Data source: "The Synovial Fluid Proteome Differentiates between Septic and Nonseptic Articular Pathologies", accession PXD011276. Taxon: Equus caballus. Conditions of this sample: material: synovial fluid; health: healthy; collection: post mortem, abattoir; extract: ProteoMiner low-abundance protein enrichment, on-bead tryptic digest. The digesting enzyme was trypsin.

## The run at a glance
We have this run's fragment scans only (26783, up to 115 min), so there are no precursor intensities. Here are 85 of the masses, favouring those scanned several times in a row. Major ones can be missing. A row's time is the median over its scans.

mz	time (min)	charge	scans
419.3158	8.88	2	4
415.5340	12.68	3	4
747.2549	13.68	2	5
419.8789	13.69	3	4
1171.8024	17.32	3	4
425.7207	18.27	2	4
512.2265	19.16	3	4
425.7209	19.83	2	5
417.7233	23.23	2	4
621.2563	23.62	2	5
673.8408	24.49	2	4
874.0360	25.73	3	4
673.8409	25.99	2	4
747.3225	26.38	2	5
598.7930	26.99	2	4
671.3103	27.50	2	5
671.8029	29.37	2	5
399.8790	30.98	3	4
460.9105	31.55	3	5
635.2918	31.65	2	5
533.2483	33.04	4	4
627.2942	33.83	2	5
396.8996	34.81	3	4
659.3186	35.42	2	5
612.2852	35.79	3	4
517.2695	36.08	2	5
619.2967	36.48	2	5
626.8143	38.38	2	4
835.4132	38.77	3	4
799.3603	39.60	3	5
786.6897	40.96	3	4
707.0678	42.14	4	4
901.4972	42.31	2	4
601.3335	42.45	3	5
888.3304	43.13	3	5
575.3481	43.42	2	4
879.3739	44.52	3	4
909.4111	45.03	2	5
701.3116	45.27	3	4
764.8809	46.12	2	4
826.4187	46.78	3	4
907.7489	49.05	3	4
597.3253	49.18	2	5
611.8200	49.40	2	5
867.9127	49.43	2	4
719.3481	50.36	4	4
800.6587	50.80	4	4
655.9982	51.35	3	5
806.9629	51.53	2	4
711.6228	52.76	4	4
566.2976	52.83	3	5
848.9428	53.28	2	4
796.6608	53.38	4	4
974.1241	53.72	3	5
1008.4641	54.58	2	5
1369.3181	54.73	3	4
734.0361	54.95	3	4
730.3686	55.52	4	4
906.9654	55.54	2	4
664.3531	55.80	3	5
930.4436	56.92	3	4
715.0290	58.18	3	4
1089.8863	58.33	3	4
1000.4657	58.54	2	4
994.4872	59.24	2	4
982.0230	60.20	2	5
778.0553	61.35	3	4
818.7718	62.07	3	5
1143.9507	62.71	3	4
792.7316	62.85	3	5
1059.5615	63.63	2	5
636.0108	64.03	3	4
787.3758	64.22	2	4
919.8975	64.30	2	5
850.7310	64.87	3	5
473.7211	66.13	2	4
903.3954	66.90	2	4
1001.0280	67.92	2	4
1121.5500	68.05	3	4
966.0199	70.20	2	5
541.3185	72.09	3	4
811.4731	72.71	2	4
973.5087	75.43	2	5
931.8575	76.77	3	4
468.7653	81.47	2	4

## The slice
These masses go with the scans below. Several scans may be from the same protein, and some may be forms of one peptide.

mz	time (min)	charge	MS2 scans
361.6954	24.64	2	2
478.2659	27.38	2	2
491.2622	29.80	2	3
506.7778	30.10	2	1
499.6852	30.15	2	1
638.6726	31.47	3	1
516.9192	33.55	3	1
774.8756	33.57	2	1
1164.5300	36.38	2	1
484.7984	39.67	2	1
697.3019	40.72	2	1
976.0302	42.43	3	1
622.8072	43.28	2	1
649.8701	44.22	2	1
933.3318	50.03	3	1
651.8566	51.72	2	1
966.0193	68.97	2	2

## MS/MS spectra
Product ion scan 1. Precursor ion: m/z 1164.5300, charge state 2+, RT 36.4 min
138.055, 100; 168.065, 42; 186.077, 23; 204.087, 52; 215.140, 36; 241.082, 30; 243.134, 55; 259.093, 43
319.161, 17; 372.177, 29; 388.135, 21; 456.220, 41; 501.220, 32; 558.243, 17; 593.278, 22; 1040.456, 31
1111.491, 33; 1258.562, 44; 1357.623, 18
Ranking:
- IEEELGDNAVFAGENFHHGDK [confident, 99%]
Source protein: Enolase 1 (ENO1, P00924, Saccharomyces cerevisiae), a common contaminant
Marked peaks: 215.140 is a2, 241.082 is internal EE-H2O, 243.134 is b2, 259.093 is internal EE, 319.161 is y3, 372.177 is b3, 388.135 is internal EEE, 456.220 is y4, 501.220 is b4, 593.278 is y5, 1040.456 is y9, 1111.491 is y10, 1258.562 is y11, 1357.623 is y12

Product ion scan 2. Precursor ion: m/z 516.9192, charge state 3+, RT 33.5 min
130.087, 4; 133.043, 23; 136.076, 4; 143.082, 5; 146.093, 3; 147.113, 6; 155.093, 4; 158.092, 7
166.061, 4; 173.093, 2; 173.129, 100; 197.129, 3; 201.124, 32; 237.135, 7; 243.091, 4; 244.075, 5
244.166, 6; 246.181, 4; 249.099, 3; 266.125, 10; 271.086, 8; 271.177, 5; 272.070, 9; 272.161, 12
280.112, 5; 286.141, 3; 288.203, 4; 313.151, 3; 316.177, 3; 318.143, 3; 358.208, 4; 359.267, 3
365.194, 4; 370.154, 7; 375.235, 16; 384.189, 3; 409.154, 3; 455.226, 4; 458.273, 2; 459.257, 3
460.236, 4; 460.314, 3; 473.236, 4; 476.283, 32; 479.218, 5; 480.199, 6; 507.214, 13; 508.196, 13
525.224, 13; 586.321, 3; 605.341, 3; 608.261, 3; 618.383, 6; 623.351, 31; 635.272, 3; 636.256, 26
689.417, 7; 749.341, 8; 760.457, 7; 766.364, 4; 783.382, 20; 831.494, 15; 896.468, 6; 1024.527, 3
Ranking:
- QC(cam)VHQLC(cam)FTSLR [confident, 99%]
Source protein: Microfibril associated protein 5 (MFAP5, A0A3Q2HBM1)
Marked peaks: 133.043 is imm. C(cam), 158.092 is y1-NH3, 173.129 is internal SL-CO, 201.124 is internal SL, 237.135 is internal VH, 266.125 is internal HQ, 271.086 is b2-H2O, 271.177 is y2-NH3, 272.070 is b2-NH3, 288.203 is y2, 318.143 is b5-H2O 2+, 358.208 is y3-NH3, 365.194 is internal VHQ, 370.154 is b3-H2O, 375.235 is y3, 409.154 is internal C(cam)FT, 458.273 is y4-H2O, 459.257 is y4-NH3, 476.283 is y4, 507.214 is b4-H2O, 508.196 is b4-NH3, 525.224 is b4, 605.341 is y5-H2O, 623.351 is y5, 635.272 is b5-H2O, 636.256 is b5-NH3, 749.341 is b6-NH3, 766.364 is b6, 783.382 is y6, 896.468 is y7, 1024.527 is y8

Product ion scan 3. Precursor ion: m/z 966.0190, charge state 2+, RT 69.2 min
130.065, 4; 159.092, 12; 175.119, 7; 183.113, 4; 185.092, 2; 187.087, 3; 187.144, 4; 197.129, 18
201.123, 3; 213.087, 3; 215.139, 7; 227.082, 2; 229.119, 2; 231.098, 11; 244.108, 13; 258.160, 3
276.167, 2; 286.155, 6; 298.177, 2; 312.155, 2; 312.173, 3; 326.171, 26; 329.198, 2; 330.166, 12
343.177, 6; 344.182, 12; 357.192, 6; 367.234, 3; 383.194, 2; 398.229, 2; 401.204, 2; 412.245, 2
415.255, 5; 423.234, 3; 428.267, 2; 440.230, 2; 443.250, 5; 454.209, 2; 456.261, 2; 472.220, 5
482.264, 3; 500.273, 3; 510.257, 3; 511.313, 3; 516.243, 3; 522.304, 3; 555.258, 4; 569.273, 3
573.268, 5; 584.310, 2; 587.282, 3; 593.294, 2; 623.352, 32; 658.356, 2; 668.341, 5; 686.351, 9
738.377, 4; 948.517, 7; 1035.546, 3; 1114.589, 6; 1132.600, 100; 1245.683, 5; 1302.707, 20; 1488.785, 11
Ranking:
- ITEVWGIPSPIDTVFTR [confident, 99%]
Source protein: SMB domain-containing protein (F6VTD3)
Marked peaks: 159.092 is imm. W, 175.119 is y1, 183.113 is internal TV-H2O, 185.092 is internal PS, 187.144 is a2, 197.129 is b2-H2O, 201.123 is internal TV, 213.087 is internal TE-H2O, 215.139 is b2, 229.119 is internal EV, 231.098 is internal TE, 244.108 is internal WG, 258.160 is internal VW-CO, 276.167 is y2, 286.155 is internal VW, 298.177 is internal IPS, 312.155 is internal TEV-H2O, 326.171 is b3-H2O, 330.166 is internal TEV, 343.177 is internal VWG, 344.182 is b3, 357.192 is internal WGI, 415.255 is a4, 423.234 is y3, 443.250 is b4, 456.261 is internal VWGI, 472.220 is internal EVWG, 510.257 is internal PSPID, 516.243 is internal TEVW, 522.304 is y4, 623.352 is y5, 658.356 is a6, 668.341 is b6-H2O, 686.351 is b6, 738.377 is y6, 948.517 is y8, 1035.546 is y9, 1114.589 is y10-H2O, 1132.600 is y10, 1245.683 is y11, 1302.707 is y12, 1488.785 is y13

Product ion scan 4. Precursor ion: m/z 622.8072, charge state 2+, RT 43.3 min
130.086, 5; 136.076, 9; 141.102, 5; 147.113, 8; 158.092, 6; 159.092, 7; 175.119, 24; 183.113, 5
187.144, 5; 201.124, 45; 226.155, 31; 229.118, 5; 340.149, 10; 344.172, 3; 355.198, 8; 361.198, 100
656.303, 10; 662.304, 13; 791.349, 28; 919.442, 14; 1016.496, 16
Ranking:
- DLPKEWDWR [confident, 99%]
Source protein: Cathepsin Z (CTSZ, A0A3Q2GZB6)
Marked peaks: 158.092 is y1-NH3, 159.092 is imm. W, 175.119 is y1, 201.124 is a2, 226.155 is internal PK, 229.118 is b2, 344.172 is y2-NH3, 355.198 is internal PKE, 361.198 is y2, 656.303 is internal PKEWD, 662.304 is y4, 791.349 is y5, 919.442 is y6, 1016.496 is y7

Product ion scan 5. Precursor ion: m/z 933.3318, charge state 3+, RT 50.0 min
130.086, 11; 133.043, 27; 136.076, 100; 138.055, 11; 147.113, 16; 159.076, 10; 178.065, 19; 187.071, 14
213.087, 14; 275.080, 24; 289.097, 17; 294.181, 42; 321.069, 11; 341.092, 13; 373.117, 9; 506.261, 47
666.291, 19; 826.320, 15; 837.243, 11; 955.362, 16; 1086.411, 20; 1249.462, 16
Ranking:
- DATC(cam)NC(cam)DFNC(cam)QYYMEC(cam)C(cam)PDFK [confident, 99%]
Source protein: SMB domain-containing protein (F6VTD3)
Marked peaks: 130.086 is y1-NH3, 133.043 is imm. C(cam), 136.076 is imm. Y, 147.113 is y1, 159.076 is a2, 187.071 is b2, 213.087 is internal PD, 275.080 is internal C(cam)N, 289.097 is internal C(cam)Q, 294.181 is y2, 321.069 is internal C(cam)C(cam), 373.117 is internal C(cam)PD, 506.261 is y4, 666.291 is y5, 826.320 is y6, 837.243 is b7, 955.362 is y7, 1086.411 is y8, 1249.462 is y9

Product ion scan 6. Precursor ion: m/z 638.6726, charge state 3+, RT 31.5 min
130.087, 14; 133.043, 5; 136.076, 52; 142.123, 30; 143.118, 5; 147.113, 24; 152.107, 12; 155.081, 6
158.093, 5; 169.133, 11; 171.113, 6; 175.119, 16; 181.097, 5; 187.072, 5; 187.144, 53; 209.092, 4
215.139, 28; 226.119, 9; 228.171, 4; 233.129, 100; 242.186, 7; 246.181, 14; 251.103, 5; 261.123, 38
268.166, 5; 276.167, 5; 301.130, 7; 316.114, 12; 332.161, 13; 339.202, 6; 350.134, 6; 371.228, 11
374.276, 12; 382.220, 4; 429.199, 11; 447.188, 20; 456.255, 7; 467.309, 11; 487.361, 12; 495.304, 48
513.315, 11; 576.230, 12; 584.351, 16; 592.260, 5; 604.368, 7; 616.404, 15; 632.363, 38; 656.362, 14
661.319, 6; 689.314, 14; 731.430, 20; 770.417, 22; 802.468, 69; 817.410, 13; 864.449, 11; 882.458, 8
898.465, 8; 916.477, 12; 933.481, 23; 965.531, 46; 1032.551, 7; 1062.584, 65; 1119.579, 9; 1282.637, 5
Ranking:
- (cam)-RPAIHYSVYGEAPQIR [likely, 65%]
Source protein: SMB domain-containing protein (F6VTD3), if the peptide is right
Marked peaks: 136.076 is imm. Y, 158.093 is y1-NH3, 175.119 is y1, 339.202 is internal PQI, 350.134 is internal YGE, 382.220 is b3, 467.309 is a4, 495.304 is b4, 513.315 is y4, 584.351 is y5, 604.368 is a5, 632.363 is b5, 770.417 is y7, 864.449 is b7-H2O, 882.458 is b7, 933.481 is y8, 1032.551 is y9, 1119.579 is y10, 1282.637 is y11

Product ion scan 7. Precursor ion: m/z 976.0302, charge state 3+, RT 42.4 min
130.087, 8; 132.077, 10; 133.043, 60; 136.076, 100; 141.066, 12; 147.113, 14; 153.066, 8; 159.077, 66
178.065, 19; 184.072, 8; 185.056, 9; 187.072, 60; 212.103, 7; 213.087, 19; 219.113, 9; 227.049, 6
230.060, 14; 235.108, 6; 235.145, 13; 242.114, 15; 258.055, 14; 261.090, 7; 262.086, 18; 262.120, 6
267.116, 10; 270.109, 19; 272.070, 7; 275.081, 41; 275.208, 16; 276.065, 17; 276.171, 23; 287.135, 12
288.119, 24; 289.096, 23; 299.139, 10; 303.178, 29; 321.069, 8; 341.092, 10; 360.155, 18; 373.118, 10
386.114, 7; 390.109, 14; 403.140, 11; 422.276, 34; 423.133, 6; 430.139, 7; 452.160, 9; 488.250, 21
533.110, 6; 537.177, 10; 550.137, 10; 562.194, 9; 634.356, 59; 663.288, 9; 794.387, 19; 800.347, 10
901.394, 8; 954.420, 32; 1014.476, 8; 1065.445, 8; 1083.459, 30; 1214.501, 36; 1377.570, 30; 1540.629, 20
Compared with scan 5, this peptide measures about 128.10 Da heavier. Recurring here: that scan's b2 and y1. Shifted by that mass: that scan's y2 to 422.276 (y3 here), y4 to 634.356 (y5 here), y5 to 794.387 (y6 here), y6 to 954.420 (y7 here), y7 to 1083.459 (y8 here).
Ranking:
- DATC(cam)NC(cam)DFNC(cam)QYYMEC(cam)C(cam)PDFKK [confident, 99%]
Source protein: SMB domain-containing protein (F6VTD3)
Marked peaks: 130.087 is y1-NH3, 133.043 is imm. C(cam), 136.076 is imm. Y, 147.113 is y1, 159.077 is a2, 187.072 is b2, 213.087 is internal PD, 261.090 is internal ME, 262.086 is internal TC(cam), 262.120 is internal FN, 270.109 is b3-H2O, 275.081 is internal C(cam)N, 275.208 is y2, 276.065 is internal C(cam)D, 276.171 is internal FK, 288.119 is b3, 289.096 is internal C(cam)Q, 321.069 is internal C(cam)C(cam), 360.155 is internal PDF, 373.118 is internal C(cam)PD, 390.109 is internal NC(cam)D, 403.140 is internal NC(cam)Q, 422.276 is y3, 423.133 is internal C(cam)DF, 430.139 is b4-H2O, 452.160 is internal C(cam)QY, 488.250 is internal PDFK, 537.177 is internal NC(cam)DF, 550.137 is internal C(cam)NC(cam)D, 562.194 is b5, 634.356 is y5, 794.387 is y6, 954.420 is y7, 1065.445 is y8-H2O, 1083.459 is y8, 1214.501 is y9, 1377.570 is y10, 1540.629 is y11

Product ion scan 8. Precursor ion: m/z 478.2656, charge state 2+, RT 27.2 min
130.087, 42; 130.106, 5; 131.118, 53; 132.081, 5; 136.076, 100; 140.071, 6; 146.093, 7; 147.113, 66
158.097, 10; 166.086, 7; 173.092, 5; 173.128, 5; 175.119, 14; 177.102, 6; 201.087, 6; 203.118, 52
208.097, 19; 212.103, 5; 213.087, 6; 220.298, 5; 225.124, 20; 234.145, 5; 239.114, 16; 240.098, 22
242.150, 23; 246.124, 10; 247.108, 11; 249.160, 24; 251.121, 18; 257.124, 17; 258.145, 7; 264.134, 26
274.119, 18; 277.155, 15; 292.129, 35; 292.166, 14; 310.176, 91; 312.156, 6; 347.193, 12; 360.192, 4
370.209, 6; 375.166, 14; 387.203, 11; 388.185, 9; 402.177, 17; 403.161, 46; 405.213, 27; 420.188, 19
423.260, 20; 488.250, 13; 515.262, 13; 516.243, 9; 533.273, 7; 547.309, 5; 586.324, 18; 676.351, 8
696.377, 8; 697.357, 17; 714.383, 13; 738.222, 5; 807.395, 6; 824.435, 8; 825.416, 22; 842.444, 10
Ranking:
- IQQYIYK [confident, 99%]
Source protein: SMB domain-containing protein (F6VTD3)
Marked peaks: 130.087 is y1-NH3, 136.076 is imm. Y, 147.113 is y1, 225.124 is b2-NH3, 242.150 is b2, 249.160 is internal YI-CO, 257.124 is internal QQ, 264.134 is internal QY-CO, 277.155 is internal YI, 292.129 is internal QY, 292.166 is y2-H2O, 310.176 is y2, 370.209 is b3, 405.213 is internal QYI, 420.188 is internal QQY, 423.260 is y3, 515.262 is b4-H2O, 516.243 is b4-NH3, 533.273 is b4, 586.324 is y4, 697.357 is y5-NH3, 714.383 is y5, 825.416 is y6-NH3, 842.444 is y6
Another precursor seems to contribute: FMETVAEK (2+), giving 347.193 is y3, 547.309 is y5, 676.351 is y6, 807.395 is y7

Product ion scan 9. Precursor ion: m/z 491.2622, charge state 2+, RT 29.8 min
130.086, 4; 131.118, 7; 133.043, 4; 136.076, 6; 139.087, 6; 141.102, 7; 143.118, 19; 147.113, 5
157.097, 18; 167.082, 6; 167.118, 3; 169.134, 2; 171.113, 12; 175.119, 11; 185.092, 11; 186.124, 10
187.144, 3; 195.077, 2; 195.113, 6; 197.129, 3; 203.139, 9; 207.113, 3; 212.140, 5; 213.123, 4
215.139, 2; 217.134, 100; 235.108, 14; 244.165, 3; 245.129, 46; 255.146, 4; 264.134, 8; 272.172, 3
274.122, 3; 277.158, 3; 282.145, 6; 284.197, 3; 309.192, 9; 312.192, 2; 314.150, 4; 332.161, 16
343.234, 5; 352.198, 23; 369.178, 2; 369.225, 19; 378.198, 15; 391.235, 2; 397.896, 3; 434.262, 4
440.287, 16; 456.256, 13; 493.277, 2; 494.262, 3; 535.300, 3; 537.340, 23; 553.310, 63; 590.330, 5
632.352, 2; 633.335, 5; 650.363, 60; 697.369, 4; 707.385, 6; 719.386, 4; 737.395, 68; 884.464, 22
Ranking:
- PFSPPSPPR [confident, 99%]
Source protein: SMB domain-containing protein (F6VTD3)
Marked peaks: 157.097 is internal SP-CO, 167.082 is internal SP-H2O, 167.118 is internal PP-CO, 175.119 is y1, 185.092 is internal SP, 195.113 is internal PP, 207.113 is internal FS-CO, 217.134 is a2, 235.108 is internal FS, 245.129 is b2, 255.146 is y2-NH3, 264.134 is internal SPP-H2O, 272.172 is y2, 277.158 is y5 2+, 282.145 is internal SPP, 314.150 is b3-H2O, 332.161 is b3, 352.198 is y3-NH3, 369.178 is internal SPPS, 369.225 is y3, 456.256 is y4, 535.300 is y5-H2O, 553.310 is y5, 632.352 is y6-H2O, 633.335 is y6-NH3, 650.363 is y6, 719.386 is y7-H2O, 737.395 is y7, 884.464 is y8

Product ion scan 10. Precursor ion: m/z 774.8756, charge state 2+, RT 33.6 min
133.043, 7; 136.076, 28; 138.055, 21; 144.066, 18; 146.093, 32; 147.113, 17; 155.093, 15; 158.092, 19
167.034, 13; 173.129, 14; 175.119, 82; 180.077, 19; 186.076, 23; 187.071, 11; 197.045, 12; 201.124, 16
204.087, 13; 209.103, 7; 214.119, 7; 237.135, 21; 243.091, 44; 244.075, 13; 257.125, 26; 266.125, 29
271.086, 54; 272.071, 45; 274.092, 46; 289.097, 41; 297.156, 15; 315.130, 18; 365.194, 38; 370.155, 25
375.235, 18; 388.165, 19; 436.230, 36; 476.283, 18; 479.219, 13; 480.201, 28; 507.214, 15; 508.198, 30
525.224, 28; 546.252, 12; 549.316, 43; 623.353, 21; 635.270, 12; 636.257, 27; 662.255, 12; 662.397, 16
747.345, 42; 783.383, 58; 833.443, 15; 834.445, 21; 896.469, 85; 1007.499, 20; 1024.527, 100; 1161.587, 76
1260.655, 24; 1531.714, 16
The same neutral mass as scan 2, at another charge and at about the same time. Recurring here: scan 2's b4, y3, y4, y5, y6, y7 and y8.
Ranking:
- QC(cam)VHQLC(cam)FTSLR [confident, 99%]
Source protein: Microfibril associated protein 5 (MFAP5, A0A3Q2HBM1)
Marked peaks: 133.043 is imm. C(cam), 158.092 is y1-NH3, 173.129 is internal SL-CO, 175.119 is y1, 201.124 is internal SL, 237.135 is internal VH, 266.125 is internal HQ, 271.086 is b2-H2O, 272.071 is b2-NH3, 289.097 is b2, 365.194 is internal VHQ, 370.155 is b3-H2O, 375.235 is y3, 388.165 is b3, 476.283 is y4, 507.214 is b4-H2O, 508.198 is b4-NH3, 525.224 is b4, 623.353 is y5, 635.270 is b5-H2O, 636.257 is b5-NH3, 783.383 is y6, 896.469 is y7, 1007.499 is y8-NH3, 1024.527 is y8, 1161.587 is y9, 1260.655 is y10

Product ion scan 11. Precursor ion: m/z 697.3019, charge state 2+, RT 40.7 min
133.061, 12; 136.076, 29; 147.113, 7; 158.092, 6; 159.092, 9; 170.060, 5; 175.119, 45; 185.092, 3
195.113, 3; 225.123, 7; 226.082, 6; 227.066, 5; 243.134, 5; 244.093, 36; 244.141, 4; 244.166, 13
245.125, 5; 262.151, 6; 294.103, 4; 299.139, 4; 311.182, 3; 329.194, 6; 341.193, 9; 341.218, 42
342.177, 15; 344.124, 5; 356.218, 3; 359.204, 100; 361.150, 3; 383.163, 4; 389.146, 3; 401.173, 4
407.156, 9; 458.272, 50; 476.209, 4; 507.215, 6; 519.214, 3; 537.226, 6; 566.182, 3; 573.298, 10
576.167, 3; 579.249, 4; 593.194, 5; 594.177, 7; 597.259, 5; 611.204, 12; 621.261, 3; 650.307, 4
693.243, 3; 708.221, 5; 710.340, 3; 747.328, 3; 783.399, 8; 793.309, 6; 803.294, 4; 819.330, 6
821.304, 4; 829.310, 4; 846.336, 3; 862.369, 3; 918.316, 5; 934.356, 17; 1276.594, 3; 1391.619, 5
Ranking: no confident match

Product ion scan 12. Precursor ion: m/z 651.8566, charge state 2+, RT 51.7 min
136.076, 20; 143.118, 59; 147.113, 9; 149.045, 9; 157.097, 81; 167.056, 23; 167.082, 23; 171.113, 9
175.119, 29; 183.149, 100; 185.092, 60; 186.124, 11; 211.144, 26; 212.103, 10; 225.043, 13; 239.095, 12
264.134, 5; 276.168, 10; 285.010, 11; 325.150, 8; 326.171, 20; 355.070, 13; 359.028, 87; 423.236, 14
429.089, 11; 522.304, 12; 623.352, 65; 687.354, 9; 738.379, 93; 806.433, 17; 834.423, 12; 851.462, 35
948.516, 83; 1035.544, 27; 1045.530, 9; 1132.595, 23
Relative to scan 3, this peptide measures about 628.32 Da lighter. Shared peaks include that scan's y2, y3, y4, y5, y6, y8, y9 and y10.
Ranking:
- GIPSPIDTVFTR [confident, 99%]
Source protein: SMB domain-containing protein (F6VTD3)
Marked peaks: 143.118 is a2, 157.097 is internal PS-CO, 167.082 is internal PS-H2O, 171.113 is b2, 175.119 is y1, 183.149 is internal IP-CO, 185.092 is internal PS, 211.144 is internal IP, 276.168 is y2, 326.171 is internal PID, 423.236 is y3, 522.304 is y4, 623.352 is y5, 738.379 is y6, 851.462 is y7, 948.516 is y8, 1035.544 is y9, 1132.595 is y10

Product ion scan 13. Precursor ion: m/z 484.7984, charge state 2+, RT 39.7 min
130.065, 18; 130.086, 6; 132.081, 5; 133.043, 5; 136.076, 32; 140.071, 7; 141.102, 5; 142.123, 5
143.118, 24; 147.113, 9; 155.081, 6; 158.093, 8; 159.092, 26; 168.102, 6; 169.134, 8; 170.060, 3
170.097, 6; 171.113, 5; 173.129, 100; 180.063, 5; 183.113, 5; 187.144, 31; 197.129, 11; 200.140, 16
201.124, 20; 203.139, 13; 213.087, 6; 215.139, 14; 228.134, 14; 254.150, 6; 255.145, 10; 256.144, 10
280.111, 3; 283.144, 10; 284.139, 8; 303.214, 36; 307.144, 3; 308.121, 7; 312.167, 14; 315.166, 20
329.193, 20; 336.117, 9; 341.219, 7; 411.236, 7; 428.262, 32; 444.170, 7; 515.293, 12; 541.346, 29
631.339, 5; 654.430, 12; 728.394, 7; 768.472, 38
Ranking:
- SLNLKH(ox)IK [possible, 50%]
Source protein: Spliceosome RNA helicase DDX39B (DDX39B, A0A5F5PW07), if the peptide is right
Marked peaks: 130.086 is y1-NH3, 147.113 is y1, 173.129 is a2, 183.113 is b2-H2O, 201.124 is b2, 315.166 is b3, 341.219 is internal LNL, 541.346 is y4, 654.430 is y5, 768.472 is y6

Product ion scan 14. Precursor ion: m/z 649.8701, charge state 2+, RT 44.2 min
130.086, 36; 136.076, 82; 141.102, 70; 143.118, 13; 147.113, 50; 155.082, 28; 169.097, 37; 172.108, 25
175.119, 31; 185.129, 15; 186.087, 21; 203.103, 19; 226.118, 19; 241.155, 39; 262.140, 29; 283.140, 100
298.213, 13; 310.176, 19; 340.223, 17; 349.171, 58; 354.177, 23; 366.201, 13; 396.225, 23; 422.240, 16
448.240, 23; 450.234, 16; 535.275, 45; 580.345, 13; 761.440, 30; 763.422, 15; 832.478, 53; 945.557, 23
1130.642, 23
Ranking:
- APGQLALLSVSDK [confident, 99%]
Source protein: Bifunctional purine biosynthesis protein ATIC (ATIC, F7C555)
Marked peaks: 130.086 is y1-NH3, 141.102 is a2, 147.113 is y1, 155.082 is internal PG, 169.097 is b2, 185.129 is internal LA, 186.087 is internal GQ, 226.118 is b3, 262.140 is y2, 283.140 is internal PGQ, 298.213 is internal LAL, 349.171 is y3, 354.177 is b4, 396.225 is internal PGQL, 448.240 is y4, 450.234 is b5-NH3, 535.275 is y5, 580.345 is internal PGQLAL, 761.440 is y7, 832.478 is y8, 945.557 is y9, 1130.642 is y11

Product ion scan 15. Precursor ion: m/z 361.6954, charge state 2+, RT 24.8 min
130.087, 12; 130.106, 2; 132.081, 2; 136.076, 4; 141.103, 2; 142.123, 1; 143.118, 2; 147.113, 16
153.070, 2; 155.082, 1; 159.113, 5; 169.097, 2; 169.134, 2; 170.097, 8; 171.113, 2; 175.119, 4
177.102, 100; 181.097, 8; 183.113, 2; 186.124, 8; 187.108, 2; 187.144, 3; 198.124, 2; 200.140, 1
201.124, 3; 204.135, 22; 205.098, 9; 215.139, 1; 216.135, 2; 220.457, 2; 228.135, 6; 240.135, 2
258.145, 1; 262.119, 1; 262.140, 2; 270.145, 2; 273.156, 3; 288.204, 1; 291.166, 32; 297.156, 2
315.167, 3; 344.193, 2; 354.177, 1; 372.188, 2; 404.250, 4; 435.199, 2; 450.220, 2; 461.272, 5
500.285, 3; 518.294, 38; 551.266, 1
Ranking:
- GFGGLSGK [confident, 99%]
Source protein: SMB domain-containing protein (F6VTD3)
Marked peaks: 130.087 is y1-NH3, 143.118 is internal GL-CO, 147.113 is y1, 171.113 is internal GL, 177.102 is a2, 183.113 is internal LS-H2O, 186.124 is y2-H2O, 187.108 is y2-NH3, 201.124 is internal LS, 204.135 is y2, 205.098 is b2, 228.135 is internal GGL, 240.135 is internal GLS-H2O, 258.145 is internal GLS, 262.119 is b3, 273.156 is y3-H2O, 291.166 is y3, 315.167 is internal GGLS, 404.250 is y4, 461.272 is y5, 500.285 is y6-H2O, 518.294 is y6

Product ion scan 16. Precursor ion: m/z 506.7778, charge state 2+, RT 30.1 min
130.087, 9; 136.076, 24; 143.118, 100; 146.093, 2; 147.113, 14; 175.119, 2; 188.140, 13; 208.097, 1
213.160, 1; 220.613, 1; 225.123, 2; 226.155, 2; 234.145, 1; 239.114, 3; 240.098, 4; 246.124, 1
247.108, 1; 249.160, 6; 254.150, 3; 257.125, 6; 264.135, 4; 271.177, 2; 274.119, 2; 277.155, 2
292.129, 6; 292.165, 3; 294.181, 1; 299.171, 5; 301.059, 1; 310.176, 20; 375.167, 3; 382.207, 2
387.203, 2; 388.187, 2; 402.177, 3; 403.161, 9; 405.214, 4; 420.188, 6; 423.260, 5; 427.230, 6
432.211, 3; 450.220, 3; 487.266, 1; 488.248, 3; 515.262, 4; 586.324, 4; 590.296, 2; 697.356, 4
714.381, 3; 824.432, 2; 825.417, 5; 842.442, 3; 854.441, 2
Against scan 8, this peptide measures about 57.02 Da heavier. Shared peaks include scan 8's y1, y2, y3, y4, y5 and y6. Moved by the same mass: that scan's b2 to 299.171, b3 to 427.230, b4 to 590.296.
Ranking:
- (cam)-IQQYIYK [probable, 90%]
Source protein: SMB domain-containing protein (F6VTD3)
Marked peaks: 130.087 is y1-NH3, 136.076 is imm. Y, 143.118 is a1, 147.113 is y1, 249.160 is internal YI-CO, 257.125 is internal QQ, 264.135 is internal QY-CO, 271.177 is a2, 277.155 is internal YI, 292.129 is internal QY, 292.165 is y2-H2O, 299.171 is b2, 310.176 is y2, 405.214 is internal QYI, 420.188 is internal QQY, 423.260 is y3, 427.230 is b3, 586.324 is y4, 590.296 is b4, 697.356 is y5-NH3, 714.381 is y5, 825.417 is y6-NH3, 842.442 is y6

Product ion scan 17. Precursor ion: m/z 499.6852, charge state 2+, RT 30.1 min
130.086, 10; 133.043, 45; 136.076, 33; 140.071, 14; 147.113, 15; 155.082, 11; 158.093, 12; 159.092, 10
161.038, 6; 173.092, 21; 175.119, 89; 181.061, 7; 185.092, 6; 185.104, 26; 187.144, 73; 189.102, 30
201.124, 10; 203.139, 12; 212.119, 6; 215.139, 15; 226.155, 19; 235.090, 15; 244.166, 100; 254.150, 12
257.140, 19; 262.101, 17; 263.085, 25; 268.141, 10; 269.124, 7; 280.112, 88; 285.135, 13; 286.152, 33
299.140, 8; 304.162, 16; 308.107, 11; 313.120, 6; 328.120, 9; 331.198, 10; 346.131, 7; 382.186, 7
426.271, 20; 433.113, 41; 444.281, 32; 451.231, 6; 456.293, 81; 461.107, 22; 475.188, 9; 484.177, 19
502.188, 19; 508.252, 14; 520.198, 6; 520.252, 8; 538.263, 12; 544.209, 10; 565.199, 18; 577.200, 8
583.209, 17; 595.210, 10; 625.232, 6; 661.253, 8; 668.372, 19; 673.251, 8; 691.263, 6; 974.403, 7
Ranking:
- C(cam)FESFER + an aluminium ion in place of three protons (+23.958 Da) (site open) [probable, 90%]
Source protein: SMB domain-containing protein (F6VTD3)
Marked peaks: 133.043 is a1, 158.093 is y1-NH3, 175.119 is y1, 280.112 is a2, 286.152 is y2-H2O, 304.162 is y2, 308.107 is b2, 433.113 is a3, 451.231 is y3, 461.107 is b3, 520.252 is y4-H2O, 538.263 is y4, 673.251 is y5-H2O, 691.263 is y5

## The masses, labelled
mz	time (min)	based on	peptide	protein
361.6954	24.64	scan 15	GFGGLSGK	SMB domain-containing protein (F6VTD3)
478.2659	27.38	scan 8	IQQYIYK	SMB domain-containing protein (F6VTD3)
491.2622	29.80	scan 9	PFSPPSPPR	SMB domain-containing protein (F6VTD3)
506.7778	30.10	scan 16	(cam)-IQQYIYK	SMB domain-containing protein (F6VTD3)
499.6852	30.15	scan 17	C(cam)FESFER with an aluminium ion in place of three protons (+23.958 Da) (unlocalised)	SMB domain-containing protein (F6VTD3)
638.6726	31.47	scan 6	(cam)-RPAIHYSVYGEAPQIR (uncertain)	SMB domain-containing protein (F6VTD3), if the peptide is right
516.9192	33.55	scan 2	QC(cam)VHQLC(cam)FTSLR	MFAP5
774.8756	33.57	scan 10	QC(cam)VHQLC(cam)FTSLR	MFAP5
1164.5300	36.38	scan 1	IEEELGDNAVFAGENFHHGDK	ENO1 of Saccharomyces cerevisiae, a contaminant
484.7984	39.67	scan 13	SLNLKH(ox)IK (uncertain)	DDX39B, if the peptide is right
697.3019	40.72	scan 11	unknown	-
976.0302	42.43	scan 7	DATC(cam)NC(cam)DFNC(cam)QYYMEC(cam)C(cam)PDFKK	SMB domain-containing protein (F6VTD3)
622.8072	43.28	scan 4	DLPKEWDWR	CTSZ
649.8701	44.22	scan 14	APGQLALLSVSDK	ATIC
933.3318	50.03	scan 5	DATC(cam)NC(cam)DFNC(cam)QYYMEC(cam)C(cam)PDFK	SMB domain-containing protein (F6VTD3)
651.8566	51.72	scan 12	GIPSPIDTVFTR	SMB domain-containing protein (F6VTD3)
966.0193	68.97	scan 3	ITEVWGIPSPIDTVFTR	SMB domain-containing protein (F6VTD3)

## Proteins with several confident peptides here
- Scans 3, 5, 7, 8, 9, 12, 15, 16 and 17: 8 peptides of SMB domain-containing protein (F6VTD3). These scans cover residues 41-62, 74-80, 141-149, 151-167, 201-208 and 234-240 of its 374 residues. Scan 6 may belong here too.